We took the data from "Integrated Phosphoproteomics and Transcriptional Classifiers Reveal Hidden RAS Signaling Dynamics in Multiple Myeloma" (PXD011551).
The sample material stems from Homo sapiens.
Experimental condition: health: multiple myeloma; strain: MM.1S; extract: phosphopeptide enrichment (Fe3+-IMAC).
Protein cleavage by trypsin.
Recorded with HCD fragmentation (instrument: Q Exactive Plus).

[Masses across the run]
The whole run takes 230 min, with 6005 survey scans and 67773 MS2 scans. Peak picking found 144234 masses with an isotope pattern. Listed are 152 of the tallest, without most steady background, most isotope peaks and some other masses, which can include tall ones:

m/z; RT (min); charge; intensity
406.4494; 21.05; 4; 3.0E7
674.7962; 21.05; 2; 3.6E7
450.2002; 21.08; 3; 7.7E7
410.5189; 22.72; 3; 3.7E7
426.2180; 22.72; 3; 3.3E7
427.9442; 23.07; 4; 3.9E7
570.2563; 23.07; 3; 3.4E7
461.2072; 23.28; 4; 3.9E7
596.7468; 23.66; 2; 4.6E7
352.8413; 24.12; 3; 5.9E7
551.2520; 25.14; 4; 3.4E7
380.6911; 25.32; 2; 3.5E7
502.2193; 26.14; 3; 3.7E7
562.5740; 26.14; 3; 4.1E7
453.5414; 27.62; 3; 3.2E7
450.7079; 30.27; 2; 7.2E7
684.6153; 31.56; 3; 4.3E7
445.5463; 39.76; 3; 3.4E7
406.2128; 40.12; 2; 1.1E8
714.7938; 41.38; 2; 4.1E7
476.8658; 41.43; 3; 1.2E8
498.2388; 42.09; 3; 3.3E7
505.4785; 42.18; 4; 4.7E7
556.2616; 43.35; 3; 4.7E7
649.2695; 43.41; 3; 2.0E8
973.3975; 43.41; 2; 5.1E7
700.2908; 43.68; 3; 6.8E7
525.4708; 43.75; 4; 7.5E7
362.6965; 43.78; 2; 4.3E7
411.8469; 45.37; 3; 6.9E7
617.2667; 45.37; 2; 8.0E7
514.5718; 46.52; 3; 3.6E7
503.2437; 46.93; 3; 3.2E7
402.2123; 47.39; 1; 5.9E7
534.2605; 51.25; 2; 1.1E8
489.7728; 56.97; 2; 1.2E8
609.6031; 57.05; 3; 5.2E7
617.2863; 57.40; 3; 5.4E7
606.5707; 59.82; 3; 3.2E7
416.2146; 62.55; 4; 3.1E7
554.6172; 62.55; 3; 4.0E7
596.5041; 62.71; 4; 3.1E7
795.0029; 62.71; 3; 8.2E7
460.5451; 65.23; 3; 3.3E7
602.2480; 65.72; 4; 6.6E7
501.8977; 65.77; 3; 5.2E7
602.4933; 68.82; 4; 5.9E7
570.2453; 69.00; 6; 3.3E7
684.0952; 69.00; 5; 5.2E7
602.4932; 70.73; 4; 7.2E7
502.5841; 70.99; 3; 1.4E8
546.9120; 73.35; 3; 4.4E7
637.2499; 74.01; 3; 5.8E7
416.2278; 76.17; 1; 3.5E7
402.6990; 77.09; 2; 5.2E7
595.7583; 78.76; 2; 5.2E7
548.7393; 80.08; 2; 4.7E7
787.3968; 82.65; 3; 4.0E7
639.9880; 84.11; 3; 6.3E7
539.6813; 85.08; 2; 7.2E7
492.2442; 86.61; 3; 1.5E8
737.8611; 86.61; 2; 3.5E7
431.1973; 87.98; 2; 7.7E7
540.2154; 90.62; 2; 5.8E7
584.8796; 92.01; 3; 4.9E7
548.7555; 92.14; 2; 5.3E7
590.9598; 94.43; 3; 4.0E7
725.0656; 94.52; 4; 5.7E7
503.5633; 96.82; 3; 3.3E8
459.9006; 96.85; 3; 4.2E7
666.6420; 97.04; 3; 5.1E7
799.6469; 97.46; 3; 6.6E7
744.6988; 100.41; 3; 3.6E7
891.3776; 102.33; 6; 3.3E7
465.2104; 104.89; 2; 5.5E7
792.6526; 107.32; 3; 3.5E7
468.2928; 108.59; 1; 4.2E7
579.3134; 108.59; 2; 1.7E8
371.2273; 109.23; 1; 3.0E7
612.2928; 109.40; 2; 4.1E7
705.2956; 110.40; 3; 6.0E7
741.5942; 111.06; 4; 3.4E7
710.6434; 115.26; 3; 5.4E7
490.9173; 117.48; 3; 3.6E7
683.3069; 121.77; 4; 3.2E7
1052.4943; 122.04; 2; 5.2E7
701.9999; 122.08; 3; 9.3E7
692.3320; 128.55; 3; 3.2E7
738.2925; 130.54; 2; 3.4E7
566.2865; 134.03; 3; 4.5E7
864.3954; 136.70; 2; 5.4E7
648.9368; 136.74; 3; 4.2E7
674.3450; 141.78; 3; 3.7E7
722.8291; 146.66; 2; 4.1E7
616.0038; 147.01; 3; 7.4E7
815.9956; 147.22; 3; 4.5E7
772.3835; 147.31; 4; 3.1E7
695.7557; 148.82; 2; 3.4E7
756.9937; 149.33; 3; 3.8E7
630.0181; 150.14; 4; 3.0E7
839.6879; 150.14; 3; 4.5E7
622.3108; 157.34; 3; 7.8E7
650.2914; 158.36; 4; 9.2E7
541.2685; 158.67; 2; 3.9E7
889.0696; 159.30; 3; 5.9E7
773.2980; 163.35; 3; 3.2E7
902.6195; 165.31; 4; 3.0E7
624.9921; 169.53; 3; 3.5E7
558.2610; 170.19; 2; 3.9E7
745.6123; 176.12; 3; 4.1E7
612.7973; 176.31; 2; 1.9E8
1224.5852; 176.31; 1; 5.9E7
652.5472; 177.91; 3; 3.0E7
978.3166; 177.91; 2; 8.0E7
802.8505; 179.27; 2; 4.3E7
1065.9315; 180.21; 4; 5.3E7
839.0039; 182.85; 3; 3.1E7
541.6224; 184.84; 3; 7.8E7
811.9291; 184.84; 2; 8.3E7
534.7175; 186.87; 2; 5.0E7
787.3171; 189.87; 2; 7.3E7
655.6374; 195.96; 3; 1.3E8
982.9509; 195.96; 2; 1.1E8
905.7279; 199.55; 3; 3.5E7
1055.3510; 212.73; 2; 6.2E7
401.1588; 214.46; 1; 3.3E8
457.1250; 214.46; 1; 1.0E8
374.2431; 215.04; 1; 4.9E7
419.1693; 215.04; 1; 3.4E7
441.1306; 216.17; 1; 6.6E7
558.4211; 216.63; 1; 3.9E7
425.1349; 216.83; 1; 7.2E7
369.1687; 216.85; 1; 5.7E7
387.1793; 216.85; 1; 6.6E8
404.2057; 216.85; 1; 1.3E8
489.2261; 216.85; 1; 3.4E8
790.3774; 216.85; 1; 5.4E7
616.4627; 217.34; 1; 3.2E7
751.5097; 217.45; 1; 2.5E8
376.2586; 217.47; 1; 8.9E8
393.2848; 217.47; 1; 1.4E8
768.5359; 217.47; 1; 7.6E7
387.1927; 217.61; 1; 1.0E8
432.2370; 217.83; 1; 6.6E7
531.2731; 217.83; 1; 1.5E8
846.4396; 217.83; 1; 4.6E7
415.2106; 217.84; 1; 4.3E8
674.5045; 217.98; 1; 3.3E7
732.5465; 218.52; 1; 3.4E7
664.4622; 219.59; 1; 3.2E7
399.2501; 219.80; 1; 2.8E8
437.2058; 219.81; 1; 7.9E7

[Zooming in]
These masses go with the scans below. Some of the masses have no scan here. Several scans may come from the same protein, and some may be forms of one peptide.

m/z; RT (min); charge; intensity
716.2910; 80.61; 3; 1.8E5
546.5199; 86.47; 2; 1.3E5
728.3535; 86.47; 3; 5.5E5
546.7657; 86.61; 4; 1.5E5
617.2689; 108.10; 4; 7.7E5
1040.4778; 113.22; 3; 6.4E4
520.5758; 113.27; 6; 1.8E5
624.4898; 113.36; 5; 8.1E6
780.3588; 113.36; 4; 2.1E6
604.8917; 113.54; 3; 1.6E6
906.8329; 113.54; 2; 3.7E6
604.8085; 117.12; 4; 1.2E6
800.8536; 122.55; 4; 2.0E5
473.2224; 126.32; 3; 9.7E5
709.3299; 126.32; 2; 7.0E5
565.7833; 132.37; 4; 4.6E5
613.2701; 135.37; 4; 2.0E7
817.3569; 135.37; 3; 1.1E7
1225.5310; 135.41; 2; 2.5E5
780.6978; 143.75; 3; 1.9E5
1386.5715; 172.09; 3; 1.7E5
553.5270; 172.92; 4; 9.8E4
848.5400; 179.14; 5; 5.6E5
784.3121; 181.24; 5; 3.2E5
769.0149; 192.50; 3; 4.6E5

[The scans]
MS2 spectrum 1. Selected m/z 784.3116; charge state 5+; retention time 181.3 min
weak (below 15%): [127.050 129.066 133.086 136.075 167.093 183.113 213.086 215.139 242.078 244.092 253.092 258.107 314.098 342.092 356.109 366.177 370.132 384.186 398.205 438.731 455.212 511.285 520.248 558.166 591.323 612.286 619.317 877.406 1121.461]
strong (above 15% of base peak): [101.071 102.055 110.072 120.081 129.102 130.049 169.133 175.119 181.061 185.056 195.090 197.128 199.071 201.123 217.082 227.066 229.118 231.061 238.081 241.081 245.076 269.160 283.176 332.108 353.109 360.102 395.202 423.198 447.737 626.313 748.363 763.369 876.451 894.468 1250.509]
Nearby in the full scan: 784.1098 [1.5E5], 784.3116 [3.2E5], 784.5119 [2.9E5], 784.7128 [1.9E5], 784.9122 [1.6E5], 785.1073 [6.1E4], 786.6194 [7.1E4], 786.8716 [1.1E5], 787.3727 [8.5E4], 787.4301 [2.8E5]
Candidates:
- DLGHPVEEEDELES[+79.9663]GDQEDEDDESEDPGKDLDHI isolated at M+1 (confidence 0.55)
- DLGHPVEEEDELESGDQEDEDDES[+79.9663]EDPGKDLDHI isolated at M+1 (confidence 0.35)
Localization is not certain.
What each peak is (first sequence):
- 101.071: Q immonium
- 102.055: E immonium
- 110.072: H immonium
- 201.123: a2
- 229.118: b2
- 269.160: y2
- 283.176: internal PGK
- 314.098: internal DES-H2O
- 332.108: internal DES
- 342.092: internal DED-H2O
- 360.102: internal DED
- 366.177: y3-H2O
- 384.186: y3
- 395.202: a4
- 398.205: internal DPGK
- 423.198: b4
- 438.731: y8-H2O++
- 447.737: y8++
- 455.212: internal PVEE
- 511.285: internal PGKDL
- 520.248: b5
- 591.323: a6
- 619.317: b6
- 626.313: internal PGKDLD
- 748.363: b7
- 876.451: y8-H2O
- 877.406: b8
- 894.468: y8
- 1121.461: b10
- 1250.509: b11

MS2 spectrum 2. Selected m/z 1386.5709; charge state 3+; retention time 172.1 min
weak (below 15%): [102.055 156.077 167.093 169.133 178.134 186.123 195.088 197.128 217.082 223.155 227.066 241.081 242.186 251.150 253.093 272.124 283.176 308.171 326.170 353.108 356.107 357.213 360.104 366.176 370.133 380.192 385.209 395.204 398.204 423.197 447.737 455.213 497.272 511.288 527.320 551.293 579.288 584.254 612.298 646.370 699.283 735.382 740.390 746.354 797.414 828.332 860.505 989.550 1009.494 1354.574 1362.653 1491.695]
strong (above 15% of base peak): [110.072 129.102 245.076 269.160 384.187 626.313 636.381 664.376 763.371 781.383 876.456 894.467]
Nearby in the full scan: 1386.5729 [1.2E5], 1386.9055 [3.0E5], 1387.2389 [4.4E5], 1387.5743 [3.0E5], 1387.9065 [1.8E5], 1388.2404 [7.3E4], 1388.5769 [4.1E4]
Candidates:
- LKDLGHPVEEEDELESGDQEDEDDES[+79.9663]EDPGKDLDHI (confidence 0.45)
- LKDLGHPVEEEDELES[+79.9663]GDQEDEDDESEDPGKDLDHI (confidence 0.40)
Localization is not certain.
What each peak is (first sequence):
- 102.055: E immonium
- 110.072: H immonium
- 167.093: internal GH-CO
- 169.133: internal PV-CO
- 186.123: internal GK
- 195.088: internal GH
- 197.128: internal PV
- 217.082: internal ES
- 227.066: internal ED-H2O
- 242.186: b2
- 245.076: internal ED
- 251.150: y2-H2O
- 253.093: internal DH
- 269.160: y2
- 283.176: internal PGK
- 308.171: internal LGH
- 326.170: internal PVE
- 357.213: b3
- 360.104: internal DED
- 366.176: y3-H2O
- 384.187: y3
- 398.204: internal DPGK
- 423.197: internal DLGH
- 447.737: y8++
- 455.213: internal PVEE
- 497.272: y4
- 511.288: internal PGKDL
- 527.320: b5
- 584.254: internal PVEEE
- 612.298: y5
- 626.313: internal PGKDLD
- 636.381: a6
- 646.370: b6-H2O
- 664.376: b6
- 699.283: internal PVEEED
- 740.390: y6
- 746.354: b13++
- 797.414: y7
- 860.505: b8
- 876.456: y8-H2O
- 894.467: y8
- 1009.494: y9
- 1362.653: b12
- 1491.695: b13

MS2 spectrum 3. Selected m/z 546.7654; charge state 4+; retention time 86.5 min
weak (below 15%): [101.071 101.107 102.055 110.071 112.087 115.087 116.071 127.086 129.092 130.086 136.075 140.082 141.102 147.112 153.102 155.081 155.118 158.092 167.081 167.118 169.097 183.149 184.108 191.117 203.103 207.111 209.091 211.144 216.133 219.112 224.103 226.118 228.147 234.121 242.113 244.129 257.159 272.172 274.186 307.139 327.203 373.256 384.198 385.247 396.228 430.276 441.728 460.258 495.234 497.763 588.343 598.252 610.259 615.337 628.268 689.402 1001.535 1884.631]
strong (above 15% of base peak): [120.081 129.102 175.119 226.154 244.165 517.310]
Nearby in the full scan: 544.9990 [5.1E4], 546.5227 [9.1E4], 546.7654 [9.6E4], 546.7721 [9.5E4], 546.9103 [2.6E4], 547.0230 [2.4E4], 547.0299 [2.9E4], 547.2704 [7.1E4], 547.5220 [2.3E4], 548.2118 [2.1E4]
Candidates:
- RAS[+79.9663]SEDTLNKPGSTAASGVVR isolated at M+1 (confidence 0.60)
- RASS[+79.9663]EDTLNKPGSTAASGVVR isolated at M+1 (confidence 0.25)
- RASS[+79.9663]EDTLN[+0.9840]KPGSTAASGVVR (confidence 0.10)
What each peak is (first sequence):
- 101.107: K immonium
- 102.055: E immonium
- 112.087: R-NH3 immonium
- 158.092: y1-NH3
- 175.119: y1
- 224.103: internal PGS-H2O
- 226.118: internal TAA-H2O
- 228.147: b2
- 242.113: internal PGS
- 244.129: internal TAA
- 257.159: y2-NH3
- 274.186: y2
- 373.256: y3
- 384.198: b4-H3PO4
- 430.276: y4
- 517.310: y5
- 588.343: y6
- 628.268: b6-H3PO4
- 1001.535: y11

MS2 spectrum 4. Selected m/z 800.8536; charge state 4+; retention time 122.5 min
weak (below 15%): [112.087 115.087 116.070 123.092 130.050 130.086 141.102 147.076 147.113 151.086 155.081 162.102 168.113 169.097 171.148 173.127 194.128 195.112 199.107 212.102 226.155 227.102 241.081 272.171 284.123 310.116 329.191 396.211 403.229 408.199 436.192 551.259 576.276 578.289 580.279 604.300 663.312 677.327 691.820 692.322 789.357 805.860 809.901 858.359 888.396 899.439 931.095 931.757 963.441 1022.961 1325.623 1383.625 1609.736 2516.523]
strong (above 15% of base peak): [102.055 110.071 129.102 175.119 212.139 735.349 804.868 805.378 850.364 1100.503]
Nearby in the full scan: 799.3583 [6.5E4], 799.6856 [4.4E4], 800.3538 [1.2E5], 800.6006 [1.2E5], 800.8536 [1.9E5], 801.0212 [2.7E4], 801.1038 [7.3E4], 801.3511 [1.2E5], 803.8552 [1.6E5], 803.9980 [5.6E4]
Candidates:
- KT[+79.9663]PEGRAS[+79.9663]PAPGSGHPEGPGAHLDMNSLDR isolated at M+2 (confidence 0.60)
- KT[+79.9663]PEGRASPAPGS[+79.9663]GHPEGPGAHLDMNSLDR isolated at M+2 (confidence 0.20)
Localization is not certain.
What each peak is (first sequence):
- 102.055: E immonium
- 110.071: H immonium
- 112.087: R-NH3 immonium
- 141.102: internal PA-CO
- 155.081: internal PG
- 169.097: internal PA
- 175.119: y1
- 199.107: internal PE-CO
- 212.102: internal GPG
- 212.139: b2-H3PO4
- 227.102: internal PE
- 284.123: internal PEG
- 310.116: b2
- 403.229: y3
- 436.192: internal PGSGH
- 604.300: y5
- 663.312: y12++
- 691.820: y13++
- 692.322: y13++ M+1
- 735.349: y6
- 804.868: y15++
- 850.364: y7
- 888.396: y26+++
- 963.441: y8
- 1100.503: y9
- 1325.623: y12

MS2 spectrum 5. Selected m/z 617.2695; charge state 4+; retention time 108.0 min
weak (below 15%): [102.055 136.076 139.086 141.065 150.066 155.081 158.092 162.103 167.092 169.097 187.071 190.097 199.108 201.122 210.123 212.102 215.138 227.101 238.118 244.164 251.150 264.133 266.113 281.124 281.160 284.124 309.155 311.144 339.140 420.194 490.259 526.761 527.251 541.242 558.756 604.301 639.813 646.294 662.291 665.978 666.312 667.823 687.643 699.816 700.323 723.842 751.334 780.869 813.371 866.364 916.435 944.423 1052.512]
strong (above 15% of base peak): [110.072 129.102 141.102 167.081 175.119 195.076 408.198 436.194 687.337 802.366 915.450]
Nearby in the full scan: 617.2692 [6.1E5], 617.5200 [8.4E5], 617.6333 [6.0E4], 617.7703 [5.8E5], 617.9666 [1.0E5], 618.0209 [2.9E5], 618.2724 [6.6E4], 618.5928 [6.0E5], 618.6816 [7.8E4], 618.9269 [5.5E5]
Candidates:
- AS[+79.9663]PAPGSGHPEGPGAHLDM[+15.9949]NSLDR (confidence 0.80)
- ASPAPGS[+79.9663]GHPEGPGAHLDM[+15.9949]NSLDR (confidence 0.10)
Localization is not certain.
What each peak is (first sequence):
- 102.055: E immonium
- 110.072: H immonium
- 141.065: b2-H3PO4
- 158.092: y1-NH3
- 175.119: y1
- 212.102: internal GPG
- 238.118: b3-H3PO4
- 266.113: internal PEG-H2O
- 284.124: internal PEG
- 309.155: b4-H3PO4
- 339.140: internal GSGH
- 436.194: internal PGSGH
- 490.259: y4
- 526.761: y9-CH4SO++
- 558.756: y9++
- 604.301: y5
- 667.823: y13-CH4SO++
- 687.337: y6-CH4SO
- 699.816: y13++
- 700.323: y13++ M+1
- 751.334: y6
- 802.366: y7-CH4SO
- 866.364: y7
- 915.450: y8-CH4SO
- 944.423: y18-H2O++
- 1052.512: y9-CH4SO

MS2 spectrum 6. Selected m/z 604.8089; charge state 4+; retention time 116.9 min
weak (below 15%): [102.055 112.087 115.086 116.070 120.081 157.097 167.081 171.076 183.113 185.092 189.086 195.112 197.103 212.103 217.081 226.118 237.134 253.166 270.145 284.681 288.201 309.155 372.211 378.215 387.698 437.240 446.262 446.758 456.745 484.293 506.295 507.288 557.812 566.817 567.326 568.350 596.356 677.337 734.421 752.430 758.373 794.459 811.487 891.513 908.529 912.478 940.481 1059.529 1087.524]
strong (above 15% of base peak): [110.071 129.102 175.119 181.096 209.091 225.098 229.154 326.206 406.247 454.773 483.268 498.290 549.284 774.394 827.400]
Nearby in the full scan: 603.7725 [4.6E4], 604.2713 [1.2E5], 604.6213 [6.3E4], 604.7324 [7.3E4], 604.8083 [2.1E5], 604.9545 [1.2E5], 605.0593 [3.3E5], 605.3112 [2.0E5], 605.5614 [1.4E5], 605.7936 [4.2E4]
Candidates:
- LS[+79.9663]RGSISSTSEVHSPPNVGLRR (confidence 0.45)
- LSRGS[+79.9663]ISSTSEVHSPPNVGLRR (confidence 0.25)
- LSRGSIS[+79.9663]STSEVHSPPNVGLRR (confidence 0.05)
- LSRGSISS[+79.9663]TSEVHSPPNVGLRR (confidence 0.05)
Localization is not certain.
What each peak is (first sequence):
- 102.055: E immonium
- 110.071: H immonium
- 112.087: R-NH3 immonium
- 129.102: internal VG-CO
- 157.097: internal VG
- 167.081: internal SP-H2O
- 171.076: internal ST-H2O
- 175.119: y1
- 183.113: b2-H3PO4
- 185.092: internal SP
- 189.086: internal ST
- 195.112: internal PP
- 197.103: internal HS-CO
- 212.103: internal PN
- 217.081: internal SE
- 225.098: internal HS
- 237.134: internal VH
- 309.155: internal PPN
- 378.215: y10+++
- 406.247: y7++
- 446.262: y8-NH3++
- 454.773: y8++
- 484.293: y4-NH3
- 498.290: y9++
- 557.812: y10-H2O++
- 566.817: y10++
- 596.356: b6-H3PO4
- 794.459: y7-NH3
- 811.487: y7
- 891.513: y8-NH3
- 1087.524: b11-H3PO4

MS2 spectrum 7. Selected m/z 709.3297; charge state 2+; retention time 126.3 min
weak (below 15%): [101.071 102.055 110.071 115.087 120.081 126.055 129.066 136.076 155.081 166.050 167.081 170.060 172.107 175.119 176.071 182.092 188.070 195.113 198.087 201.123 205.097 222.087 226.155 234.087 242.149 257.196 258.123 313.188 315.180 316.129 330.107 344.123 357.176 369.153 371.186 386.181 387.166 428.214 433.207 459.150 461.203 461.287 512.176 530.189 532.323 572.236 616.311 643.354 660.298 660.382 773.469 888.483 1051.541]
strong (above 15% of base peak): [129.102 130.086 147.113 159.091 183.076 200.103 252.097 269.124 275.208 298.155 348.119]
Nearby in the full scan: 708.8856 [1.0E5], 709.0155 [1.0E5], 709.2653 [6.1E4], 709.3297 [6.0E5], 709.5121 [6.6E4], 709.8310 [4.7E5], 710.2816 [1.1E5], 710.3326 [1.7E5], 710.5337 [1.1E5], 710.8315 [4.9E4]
Candidates:
- AQS[+79.9663]YDIQAWKK (confidence 0.99)
What each peak is:
- 101.071: Q immonium
- 129.102: y1-H2O
- 130.086: y1-NH3
- 136.076: Y immonium
- 147.113: y1
- 159.091: W immonium
- 172.107: a2
- 182.092: b2-H2O
- 183.076: b2-NH3
- 200.103: b2
- 257.196: y2-H2O
- 269.124: b3-H3PO4
- 275.208: y2
- 313.188: internal IQA
- 357.176: internal DIQ
- 386.181: internal QAW
- 428.214: internal DIQA
- 461.287: y3
- 532.323: y4
- 643.354: y5-NH3
- 660.298: b6-H3PO4
- 660.382: y5
- 773.469: y6

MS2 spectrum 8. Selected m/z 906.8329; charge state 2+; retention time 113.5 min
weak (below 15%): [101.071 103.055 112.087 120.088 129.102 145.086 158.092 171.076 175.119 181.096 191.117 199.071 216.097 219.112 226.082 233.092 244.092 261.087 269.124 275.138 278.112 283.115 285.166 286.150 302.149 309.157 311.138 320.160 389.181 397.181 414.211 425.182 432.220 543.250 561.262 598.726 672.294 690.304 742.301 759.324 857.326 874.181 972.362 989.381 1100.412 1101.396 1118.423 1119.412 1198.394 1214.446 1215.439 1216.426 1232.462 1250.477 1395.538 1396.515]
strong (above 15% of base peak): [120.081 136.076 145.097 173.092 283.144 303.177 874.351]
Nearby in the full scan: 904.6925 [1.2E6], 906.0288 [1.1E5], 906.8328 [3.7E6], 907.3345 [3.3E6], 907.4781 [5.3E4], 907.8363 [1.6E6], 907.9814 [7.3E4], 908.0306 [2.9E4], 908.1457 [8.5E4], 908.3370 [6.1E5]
Candidates:
- TAFYNEDDS[+79.9663]EEEQR (confidence 0.99)
What each peak is:
- 101.071: Q immonium
- 112.087: R-NH3 immonium
- 120.081: F immonium
- 136.076: Y immonium
- 145.097: a2
- 158.092: y1-NH3
- 173.092: b2
- 175.119: y1
- 191.117: internal AF-CO
- 216.097: internal NE-CO
- 219.112: internal AF
- 226.082: internal NE-H2O
- 244.092: internal NE
- 278.112: internal YN
- 283.144: internal FY-CO
- 285.166: y2-H2O
- 286.150: y2-NH3
- 302.149: b3-H2O
- 303.177: y2
- 311.138: internal FY
- 320.160: b3
- 414.211: y3-H2O
- 425.182: internal FYN
- 432.220: y3
- 543.250: y4-H2O
- 561.262: y4
- 672.294: y5-H2O
- 690.304: y5
- 759.324: y6-H3PO4
- 874.351: y7-H3PO4
- 989.381: y8-H3PO4
- 1118.423: y9-H3PO4
- 1198.394: y9-H2O
- 1232.462: y10-H3PO4
- 1395.538: y11-H3PO4

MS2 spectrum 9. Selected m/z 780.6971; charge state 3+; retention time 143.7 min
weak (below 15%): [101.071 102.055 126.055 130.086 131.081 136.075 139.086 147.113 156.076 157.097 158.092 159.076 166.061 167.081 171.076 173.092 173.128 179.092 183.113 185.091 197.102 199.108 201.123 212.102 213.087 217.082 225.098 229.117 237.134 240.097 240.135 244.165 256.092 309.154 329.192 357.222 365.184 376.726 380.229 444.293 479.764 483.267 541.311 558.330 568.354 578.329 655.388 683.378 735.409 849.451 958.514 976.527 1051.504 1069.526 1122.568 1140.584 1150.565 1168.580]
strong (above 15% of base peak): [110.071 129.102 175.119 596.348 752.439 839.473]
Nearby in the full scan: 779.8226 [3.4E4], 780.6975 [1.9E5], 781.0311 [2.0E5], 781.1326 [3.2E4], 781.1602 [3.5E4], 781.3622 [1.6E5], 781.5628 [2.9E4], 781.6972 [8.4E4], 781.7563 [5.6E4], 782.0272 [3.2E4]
Candidates:
- LSRGS[+79.9663]ISSTS[+79.9663]EVHSPPNVGLR (confidence 0.35)
- LSRGS[+79.9663]ISS[+79.9663]TSEVHSPPNVGLR (confidence 0.30)
- LSRGS[+79.9663]ISST[+79.9663]SEVHSPPNVGLR (confidence 0.15)
Localization is not certain.
What each peak is (first sequence):
- 102.055: E immonium
- 110.071: H immonium
- 129.102: internal VG-CO
- 157.097: internal VG
- 158.092: y1-NH3
- 167.081: internal SP-H2O
- 173.128: a2
- 175.119: y1
- 183.113: b2-H2O
- 185.091: internal SP
- 197.102: internal HS-CO
- 201.123: b2
- 212.102: internal PN
- 225.098: internal HS
- 229.117: internal EV
- 237.134: internal VH
- 309.154: internal PPN
- 357.222: b3
- 376.726: y7++
- 444.293: y4
- 479.764: y9-H2O++
- 483.267: b5-H3PO4
- 541.311: y5-NH3
- 558.330: y5
- 578.329: internal PPNVGL
- 596.348: b6-H3PO4
- 655.388: y6
- 683.378: b7-H3PO4
- 735.409: y7-NH3
- 752.439: y7
- 839.473: y8
- 958.514: y9-H2O
- 976.527: y9

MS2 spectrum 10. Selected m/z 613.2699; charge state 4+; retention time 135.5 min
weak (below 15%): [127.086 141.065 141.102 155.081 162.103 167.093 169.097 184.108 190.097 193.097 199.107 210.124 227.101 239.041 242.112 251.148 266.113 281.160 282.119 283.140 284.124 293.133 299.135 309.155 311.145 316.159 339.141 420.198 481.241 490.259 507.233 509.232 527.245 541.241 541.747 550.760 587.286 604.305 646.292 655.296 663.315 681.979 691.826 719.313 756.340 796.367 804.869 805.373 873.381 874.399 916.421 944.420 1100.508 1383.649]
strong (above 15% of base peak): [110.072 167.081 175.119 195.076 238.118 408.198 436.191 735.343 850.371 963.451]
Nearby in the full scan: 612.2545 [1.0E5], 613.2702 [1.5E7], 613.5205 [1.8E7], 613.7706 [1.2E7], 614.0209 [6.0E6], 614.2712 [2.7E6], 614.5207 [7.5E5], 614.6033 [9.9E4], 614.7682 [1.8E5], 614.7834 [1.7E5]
Candidates:
- AS[+79.9663]PAPGSGHPEGPGAHLDMNSLDR (confidence 0.98)
What each peak is:
- 110.072: H immonium
- 127.086: internal PG-CO
- 141.065: b2-H3PO4
- 141.102: internal PA-CO
- 155.081: internal PG
- 169.097: internal PA
- 175.119: y1
- 199.107: internal PE-CO
- 227.101: internal PE
- 238.118: b3-H3PO4
- 239.041: b2
- 242.112: internal PGS
- 251.148: internal HL
- 266.113: internal PEG-H2O
- 282.119: internal SGH
- 283.140: internal GPGA
- 284.124: internal PEG
- 299.135: internal PGSG
- 309.155: b4-H3PO4
- 339.141: internal GSGH
- 436.191: internal PGSGH
- 490.259: y4
- 509.232: internal PEGPGA
- 541.747: y9-H2O++
- 550.760: y9++
- 604.305: y5
- 663.315: y12++
- 681.979: y20+++
- 691.826: y13++
- 735.343: y6
- 756.340: y14++
- 796.367: y15-NH3++
- 804.869: y15++
- 805.373: y15++ M+1
- 850.371: y7
- 963.451: y8
- 1100.508: y9

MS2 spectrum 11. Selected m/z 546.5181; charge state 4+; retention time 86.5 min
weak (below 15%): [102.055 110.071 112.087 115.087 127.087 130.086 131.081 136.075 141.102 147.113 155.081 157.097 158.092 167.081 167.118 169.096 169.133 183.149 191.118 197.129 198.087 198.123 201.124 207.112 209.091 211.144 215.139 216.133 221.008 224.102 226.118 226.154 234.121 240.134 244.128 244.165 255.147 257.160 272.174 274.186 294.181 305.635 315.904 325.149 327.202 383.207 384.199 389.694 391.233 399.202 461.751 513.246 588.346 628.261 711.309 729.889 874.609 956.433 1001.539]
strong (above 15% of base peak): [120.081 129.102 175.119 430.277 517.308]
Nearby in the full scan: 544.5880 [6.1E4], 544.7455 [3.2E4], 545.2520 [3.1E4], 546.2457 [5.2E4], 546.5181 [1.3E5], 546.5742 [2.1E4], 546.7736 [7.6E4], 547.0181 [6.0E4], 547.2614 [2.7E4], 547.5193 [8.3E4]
Candidates:
- RAS[+79.9663]SEDTLNKPGSTAASGVVR (confidence 0.65)
- RASS[+79.9663]EDTLNKPGSTAASGVVR (confidence 0.30)
Localization is not certain.
What each peak is (first sequence):
- 102.055: E immonium
- 112.087: R-NH3 immonium
- 158.092: y1-NH3
- 175.119: y1
- 226.118: internal TAA-H2O
- 244.128: internal TAA
- 257.160: y2-NH3
- 274.186: y2
- 384.199: b4-H3PO4
- 430.277: y4
- 513.246: b5-H3PO4
- 517.308: y5
- 588.346: y6
- 1001.539: y11

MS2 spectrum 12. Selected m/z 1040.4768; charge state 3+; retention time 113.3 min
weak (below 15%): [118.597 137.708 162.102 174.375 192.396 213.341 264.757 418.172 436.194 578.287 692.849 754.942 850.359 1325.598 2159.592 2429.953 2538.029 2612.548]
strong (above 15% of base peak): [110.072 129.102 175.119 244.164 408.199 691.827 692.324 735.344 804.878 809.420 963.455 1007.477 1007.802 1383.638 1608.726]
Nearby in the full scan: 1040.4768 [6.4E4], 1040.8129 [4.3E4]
Candidates:
- KTPEGRAS[+79.9663]PAPGSGHPEGPGAHLDMNSLDR isolated at M+1 (confidence 0.40)
- KT[+79.9663]PEGRASPAPGSGHPEGPGAHLDMNSLDR isolated at M+1 (confidence 0.15)
Localization is not certain.
What each peak is (first sequence):
- 110.072: H immonium
- 175.119: y1
- 436.194: internal PGSGH
- 691.827: y13++
- 692.324: y13++ M+1
- 735.344: y6
- 804.878: y15++
- 809.420: b8-H3PO4
- 963.455: y8
- 1007.477: parent-H3PO4+++
- 1608.726: y15

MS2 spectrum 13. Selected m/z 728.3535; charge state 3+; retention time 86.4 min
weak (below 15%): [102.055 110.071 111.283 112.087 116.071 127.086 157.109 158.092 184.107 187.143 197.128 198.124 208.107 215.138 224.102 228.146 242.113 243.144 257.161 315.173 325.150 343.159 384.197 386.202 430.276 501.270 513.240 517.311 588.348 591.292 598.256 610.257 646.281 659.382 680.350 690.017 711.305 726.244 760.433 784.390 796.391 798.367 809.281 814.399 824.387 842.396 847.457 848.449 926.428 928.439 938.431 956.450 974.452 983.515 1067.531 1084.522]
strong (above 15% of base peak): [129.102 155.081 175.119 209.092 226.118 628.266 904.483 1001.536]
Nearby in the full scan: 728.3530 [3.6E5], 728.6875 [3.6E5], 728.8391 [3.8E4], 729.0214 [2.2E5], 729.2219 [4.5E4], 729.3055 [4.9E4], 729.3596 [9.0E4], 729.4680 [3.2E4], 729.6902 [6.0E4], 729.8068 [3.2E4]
Candidates:
- RASS[+79.9663]EDTLNKPGSTAASGVVR (confidence 0.60)
- RAS[+79.9663]SEDTLNKPGSTAASGVVR (confidence 0.35)
Localization is not certain.
What each peak is (first sequence):
- 102.055: E immonium
- 112.087: R-NH3 immonium
- 127.086: internal PG-CO
- 155.081: internal PG
- 157.109: y1-H2O
- 158.092: b3++
- 175.119: y1
- 187.143: internal TL-CO
- 197.128: internal TL-H2O
- 215.138: internal TL
- 224.102: internal PGS-H2O
- 228.146: b2
- 242.113: internal PGS
- 243.144: internal NK
- 257.161: y2-NH3
- 315.173: b3
- 343.159: internal PGST
- 384.197: b4-H3PO4
- 430.276: y4
- 501.270: y11++
- 513.240: b5-H3PO4
- 517.311: y5
- 588.348: y6
- 591.292: b11-H3PO4++
- 628.266: b6-H3PO4
- 659.382: y7
- 726.244: b6
- 760.433: y8
- 798.367: b15++
- 809.281: b7-H2O
- 842.396: b8-H3PO4
- 847.457: y9
- 904.483: y10
- 926.428: y18-NH3++
- 956.450: b9-H3PO4
- 983.515: y11-H2O
- 1001.536: y11
- 1084.522: b10-H3PO4

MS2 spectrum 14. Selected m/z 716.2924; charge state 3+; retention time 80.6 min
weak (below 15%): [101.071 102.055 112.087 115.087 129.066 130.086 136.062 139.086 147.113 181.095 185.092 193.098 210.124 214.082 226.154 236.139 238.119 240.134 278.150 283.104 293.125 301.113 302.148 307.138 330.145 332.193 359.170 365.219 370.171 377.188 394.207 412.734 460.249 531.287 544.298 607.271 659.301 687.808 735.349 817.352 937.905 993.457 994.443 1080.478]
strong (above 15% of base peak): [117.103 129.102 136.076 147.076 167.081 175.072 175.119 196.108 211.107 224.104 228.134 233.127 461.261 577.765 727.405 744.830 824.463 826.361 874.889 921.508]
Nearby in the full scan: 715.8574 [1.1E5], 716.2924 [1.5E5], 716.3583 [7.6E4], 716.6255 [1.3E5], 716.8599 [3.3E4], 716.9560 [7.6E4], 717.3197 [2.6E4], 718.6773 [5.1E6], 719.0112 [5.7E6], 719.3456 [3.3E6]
Candidates:
- SSGS[+79.9663]PYGGGYGSGGGSGGYGSRR (confidence 0.90)
What each peak is:
- 112.087: R-NH3 immonium
- 136.076: Y immonium
- 147.076: a2
- 175.072: b2
- 175.119: y1
- 214.082: b3-H2O
- 301.113: b4-H3PO4
- 577.765: y13++
- 659.301: y14++
- 687.808: y15++
- 735.349: y7-NH3
- 744.830: y17++
- 817.352: y18-H2O++
- 826.361: y18++
- 874.889: y19++
- 993.457: y11-NH3
- 1080.478: y12-NH3

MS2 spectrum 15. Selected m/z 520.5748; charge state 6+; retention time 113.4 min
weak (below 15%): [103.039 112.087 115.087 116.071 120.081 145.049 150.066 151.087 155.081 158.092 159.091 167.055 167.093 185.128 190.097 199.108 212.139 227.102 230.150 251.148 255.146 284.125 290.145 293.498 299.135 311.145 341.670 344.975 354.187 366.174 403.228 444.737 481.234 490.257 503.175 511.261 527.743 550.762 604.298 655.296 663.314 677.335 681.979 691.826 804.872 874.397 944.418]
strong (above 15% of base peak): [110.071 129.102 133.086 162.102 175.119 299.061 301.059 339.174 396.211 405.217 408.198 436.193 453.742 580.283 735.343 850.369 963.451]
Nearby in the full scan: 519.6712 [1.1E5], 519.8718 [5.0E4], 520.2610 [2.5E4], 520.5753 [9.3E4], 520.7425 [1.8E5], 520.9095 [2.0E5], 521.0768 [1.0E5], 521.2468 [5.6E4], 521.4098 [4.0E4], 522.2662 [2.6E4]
Against scan 10, the neutral mass is about 668.35 Da heavier. Recurring here: scan 10's y6, y7, y8, y9++, y12++, y13++, y15++ and y20+++.
Candidates:
- KTPEGRAS[+79.9663]PAPGSGHPEGPGAHLDMNSLDR (confidence 0.95)
What each peak is:
- 110.071: H immonium
- 112.087: R-NH3 immonium
- 155.081: internal PG
- 158.092: y1-NH3
- 175.119: y1
- 199.108: internal TP
- 212.139: b2-H2O
- 227.102: internal PE
- 230.150: b2
- 251.148: internal HL
- 284.125: internal PEG
- 290.145: y2
- 299.135: internal PGSG
- 366.174: internal HLD
- 403.228: y3
- 405.217: b8-H3PO4++
- 436.193: internal PGSGH
- 453.742: b9-H3PO4++
- 490.257: y4
- 511.261: internal PEGRA
- 550.762: y9++
- 604.298: y5
- 663.314: y12++
- 681.979: y20+++
- 691.826: y13++
- 735.343: y6
- 804.872: y15++
- 850.369: y7
- 963.451: y8

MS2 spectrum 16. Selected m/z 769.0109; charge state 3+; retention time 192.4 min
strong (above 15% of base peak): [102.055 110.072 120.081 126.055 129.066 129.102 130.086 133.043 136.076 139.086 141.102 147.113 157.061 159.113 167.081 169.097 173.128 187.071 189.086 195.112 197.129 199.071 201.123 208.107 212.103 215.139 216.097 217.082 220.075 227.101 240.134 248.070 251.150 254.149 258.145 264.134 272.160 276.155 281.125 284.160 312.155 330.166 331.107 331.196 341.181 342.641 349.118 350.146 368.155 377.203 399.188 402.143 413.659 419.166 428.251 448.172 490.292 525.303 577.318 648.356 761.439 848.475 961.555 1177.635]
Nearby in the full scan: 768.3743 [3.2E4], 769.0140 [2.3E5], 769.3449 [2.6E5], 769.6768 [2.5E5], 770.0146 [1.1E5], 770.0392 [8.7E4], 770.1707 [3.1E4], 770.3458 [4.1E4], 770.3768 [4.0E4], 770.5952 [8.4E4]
Candidates:
- C[+57.0215]STAGSS[+79.9663]PNSVSELSLASLTEK (confidence 0.60)
- C[+57.0215]STAGSSPNS[+79.9663]VSELSLASLTEK (confidence 0.25)
- C[+57.0215]STAGS[+79.9663]SPNSVSELSLASLTEK (confidence 0.15)
Localization is not certain.
What each peak is (first sequence):
- 102.055: E immonium
- 129.102: y1-H2O
- 130.086: y1-NH3
- 133.043: a1
- 147.113: y1
- 216.097: internal AGS
- 220.075: a2
- 248.070: b2
- 254.149: internal SLA-H2O
- 258.145: y2-H2O
- 272.160: internal SLA
- 276.155: y2
- 312.155: internal SEL-H2O
- 330.166: internal SEL
- 331.107: b3-H2O
- 349.118: b3
- 377.203: y3
- 402.143: b4-H2O
- 577.318: y5
- 648.356: y6
- 761.439: y7
- 848.475: y8
- 961.555: y9
- 1177.635: y11

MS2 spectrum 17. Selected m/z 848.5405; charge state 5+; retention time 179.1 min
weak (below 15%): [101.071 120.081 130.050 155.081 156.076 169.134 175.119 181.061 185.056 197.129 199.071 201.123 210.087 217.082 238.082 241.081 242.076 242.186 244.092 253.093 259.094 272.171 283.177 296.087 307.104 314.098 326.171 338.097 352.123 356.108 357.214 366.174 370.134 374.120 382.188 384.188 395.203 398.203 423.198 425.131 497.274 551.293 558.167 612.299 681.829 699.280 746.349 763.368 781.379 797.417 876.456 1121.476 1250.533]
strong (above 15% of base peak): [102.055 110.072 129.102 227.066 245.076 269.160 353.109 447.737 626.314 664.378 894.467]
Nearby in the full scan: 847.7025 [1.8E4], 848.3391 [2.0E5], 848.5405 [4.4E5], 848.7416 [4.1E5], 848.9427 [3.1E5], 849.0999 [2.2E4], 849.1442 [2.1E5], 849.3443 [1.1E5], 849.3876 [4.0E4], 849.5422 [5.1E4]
Candidates:
- LKDLGHPVEEEDELES[+79.9663]GDQEDEDDES[+79.9663]EDPGKDLDHI isolated at M+1 (confidence 0.90)
What each peak is:
- 101.071: Q immonium
- 102.055: E immonium
- 110.072: H immonium
- 242.186: b2
- 269.160: y2
- 283.177: internal PGK
- 326.171: internal PVE
- 356.108: internal EED-H2O
- 357.214: b3
- 366.174: y3-H2O
- 374.120: internal EED
- 384.188: y3
- 398.203: internal DPGK
- 423.198: internal DLGH
- 447.737: y8++
- 497.274: y4
- 612.299: y5
- 626.314: internal PGKDLD
- 664.378: b6
- 681.829: b12++
- 699.280: internal PVEEED
- 746.349: b13++
- 797.417: y7
- 876.456: y8-H2O
- 894.467: y8

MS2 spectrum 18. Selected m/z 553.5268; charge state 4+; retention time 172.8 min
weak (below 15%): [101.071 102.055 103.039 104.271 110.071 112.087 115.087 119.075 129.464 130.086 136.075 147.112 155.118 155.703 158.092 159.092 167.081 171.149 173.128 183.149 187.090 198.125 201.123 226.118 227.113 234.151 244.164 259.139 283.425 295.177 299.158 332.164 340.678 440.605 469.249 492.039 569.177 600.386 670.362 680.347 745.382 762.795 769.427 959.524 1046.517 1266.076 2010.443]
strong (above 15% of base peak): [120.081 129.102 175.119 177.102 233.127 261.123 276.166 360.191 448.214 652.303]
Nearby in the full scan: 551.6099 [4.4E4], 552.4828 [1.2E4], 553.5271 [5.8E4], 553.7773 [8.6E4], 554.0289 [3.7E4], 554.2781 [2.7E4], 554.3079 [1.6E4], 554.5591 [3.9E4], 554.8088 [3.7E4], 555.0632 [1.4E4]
Candidates:
- KS[+79.9663]PSLESLSRPPSLGFGDTR (confidence 0.80)
- KSPS[+79.9663]LESLSRPPSLGFGDTR (confidence 0.05)
Localization is not certain.
What each peak is (first sequence):
- 102.055: E immonium
- 112.087: R-NH3 immonium
- 120.081: F immonium
- 158.092: y1-NH3
- 173.128: internal SL-CO
- 175.119: y1
- 198.125: b2-H3PO4
- 201.123: internal SL
- 259.139: y2-NH3
- 276.166: y2
- 295.177: b3-H3PO4
- 448.214: y4
- 652.303: y6
- 1046.517: y10

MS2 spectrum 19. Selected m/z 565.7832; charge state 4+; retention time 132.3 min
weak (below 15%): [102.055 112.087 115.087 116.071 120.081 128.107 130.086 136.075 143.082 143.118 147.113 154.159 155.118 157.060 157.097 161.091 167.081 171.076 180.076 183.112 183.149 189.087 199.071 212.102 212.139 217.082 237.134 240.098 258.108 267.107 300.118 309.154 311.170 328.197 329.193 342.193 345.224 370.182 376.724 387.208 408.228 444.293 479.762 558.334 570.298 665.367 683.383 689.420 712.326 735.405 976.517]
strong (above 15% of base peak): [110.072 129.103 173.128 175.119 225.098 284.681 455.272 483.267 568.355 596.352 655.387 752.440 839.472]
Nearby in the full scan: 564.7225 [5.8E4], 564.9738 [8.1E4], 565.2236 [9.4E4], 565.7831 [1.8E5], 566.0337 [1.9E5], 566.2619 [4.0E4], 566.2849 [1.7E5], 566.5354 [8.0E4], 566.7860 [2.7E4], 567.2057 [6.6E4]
Candidates:
- LS[+79.9663]RGSISSTSEVHSPPNVGLR (confidence 0.55)
- LSRGS[+79.9663]ISSTSEVHSPPNVGLR (confidence 0.40)
Localization is not certain.
What each peak is (first sequence):
- 102.055: E immonium
- 110.072: H immonium
- 112.087: R-NH3 immonium
- 129.103: internal VG-CO
- 157.097: internal VG
- 161.091: internal ST-CO
- 171.076: internal ST-H2O
- 175.119: y1
- 183.112: b2-H3PO4
- 189.087: internal ST
- 199.071: internal SE-H2O
- 212.102: internal PN
- 217.082: internal SE
- 225.098: internal HS
- 237.134: internal VH
- 309.154: internal PPN
- 311.170: internal PNV
- 328.197: y6++
- 342.193: b7-H3PO4++
- 345.224: y3
- 376.724: y7++
- 444.293: y4
- 479.762: y9-H2O++
- 483.267: b5-H3PO4
- 558.334: y5
- 596.352: b6-H3PO4
- 655.387: y6
- 683.383: b7-H3PO4
- 752.440: y7
- 839.472: y8

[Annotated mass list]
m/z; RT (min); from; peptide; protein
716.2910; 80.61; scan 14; SSGS[+79.9663]PYGGGYGSGGGSGGYGSRR; HNRNPA3
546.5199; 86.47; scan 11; RAS[+79.9663]SEDTLNKPGSTAASGVVR (site uncertain); SPECC1
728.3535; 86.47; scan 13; RASS[+79.9663]EDTLNKPGSTAASGVVR (site uncertain); SPECC1
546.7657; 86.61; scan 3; RAS[+79.9663]SEDTLNKPGSTAASGVVR isolated at M+1 (modification uncertain); SPECC1
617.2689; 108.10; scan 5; AS[+79.9663]PAPGSGHPEGPGAHLDM[+15.9949]NSLDR (site uncertain); TOMM70
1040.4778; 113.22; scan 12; KTPEGRAS[+79.9663]PAPGSGHPEGPGAHLDMNSLDR isolated at M+1 (only a guess); TOMM70, if the peptide is right
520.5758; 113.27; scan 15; KTPEGRAS[+79.9663]PAPGSGHPEGPGAHLDMNSLDR; TOMM70
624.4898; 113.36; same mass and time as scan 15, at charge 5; KTPEGRAS[+79.9663]PAPGSGHPEGPGAHLDMNSLDR; TOMM70
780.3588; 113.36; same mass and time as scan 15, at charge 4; KTPEGRAS[+79.9663]PAPGSGHPEGPGAHLDMNSLDR; TOMM70
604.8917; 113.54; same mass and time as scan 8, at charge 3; TAFYNEDDS[+79.9663]EEEQR; PHIP
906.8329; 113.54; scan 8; TAFYNEDDS[+79.9663]EEEQR; PHIP
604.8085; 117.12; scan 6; LS[+79.9663]RGSISSTSEVHSPPNVGLRR (site uncertain); PHIP
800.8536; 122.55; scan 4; KT[+79.9663]PEGRAS[+79.9663]PAPGSGHPEGPGAHLDMNSLDR isolated at M+2 (site uncertain); TOMM70
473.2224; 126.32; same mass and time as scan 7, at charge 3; AQS[+79.9663]YDIQAWKK; PHIP
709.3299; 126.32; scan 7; AQS[+79.9663]YDIQAWKK; PHIP
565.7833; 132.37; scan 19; LS[+79.9663]RGSISSTSEVHSPPNVGLR (site uncertain); PHIP
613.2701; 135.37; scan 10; AS[+79.9663]PAPGSGHPEGPGAHLDMNSLDR; TOMM70
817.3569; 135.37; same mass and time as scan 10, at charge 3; AS[+79.9663]PAPGSGHPEGPGAHLDMNSLDR; TOMM70
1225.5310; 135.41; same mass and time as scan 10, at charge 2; AS[+79.9663]PAPGSGHPEGPGAHLDMNSLDR; TOMM70
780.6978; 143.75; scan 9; LSRGS[+79.9663]ISSTS[+79.9663]EVHSPPNVGLR (only a guess); PHIP, if the peptide is right
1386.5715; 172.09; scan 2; LKDLGHPVEEEDELESGDQEDEDDES[+79.9663]EDPGKDLDHI (site uncertain); USO1
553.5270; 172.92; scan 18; KS[+79.9663]PSLESLSRPPSLGFGDTR (site uncertain); SPECC1
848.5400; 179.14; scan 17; LKDLGHPVEEEDELES[+79.9663]GDQEDEDDES[+79.9663]EDPGKDLDHI isolated at M+1; USO1
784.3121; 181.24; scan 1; DLGHPVEEEDELES[+79.9663]GDQEDEDDESEDPGKDLDHI isolated at M+1 (site uncertain); USO1
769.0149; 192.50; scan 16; C[+57.0215]STAGSS[+79.9663]PNSVSELSLASLTEK (site uncertain); SPECC1

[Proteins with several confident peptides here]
- Scans 1, 2 and 17: 2 peptides of General vesicular transport factor p115 (USO1, O60763). These scans cover residues 927-962 of its 962 residues.
- Scans 3, 11, 13, 16 and 18: 3 peptides of Cytospin-B (SPECC1, Q5M775). These scans cover residues 52-72, 355-376 and 911-930 of its 1068 residues.
- Scans 4, 5, 10 and 15: 2 peptides of Mitochondrial import receptor subunit TOM70 (TOMM70, O94826). These scans cover residues 84-113 of its 608 residues. Scan 12 may belong here too.
- Scans 6, 7, 8 and 19: 4 peptides of PH-interacting protein (PHIP, Q8WWQ0). These scans cover residues 670-691, 1313-1323 and 1775-1788 of its 1821 residues. Scan 9 may belong here too.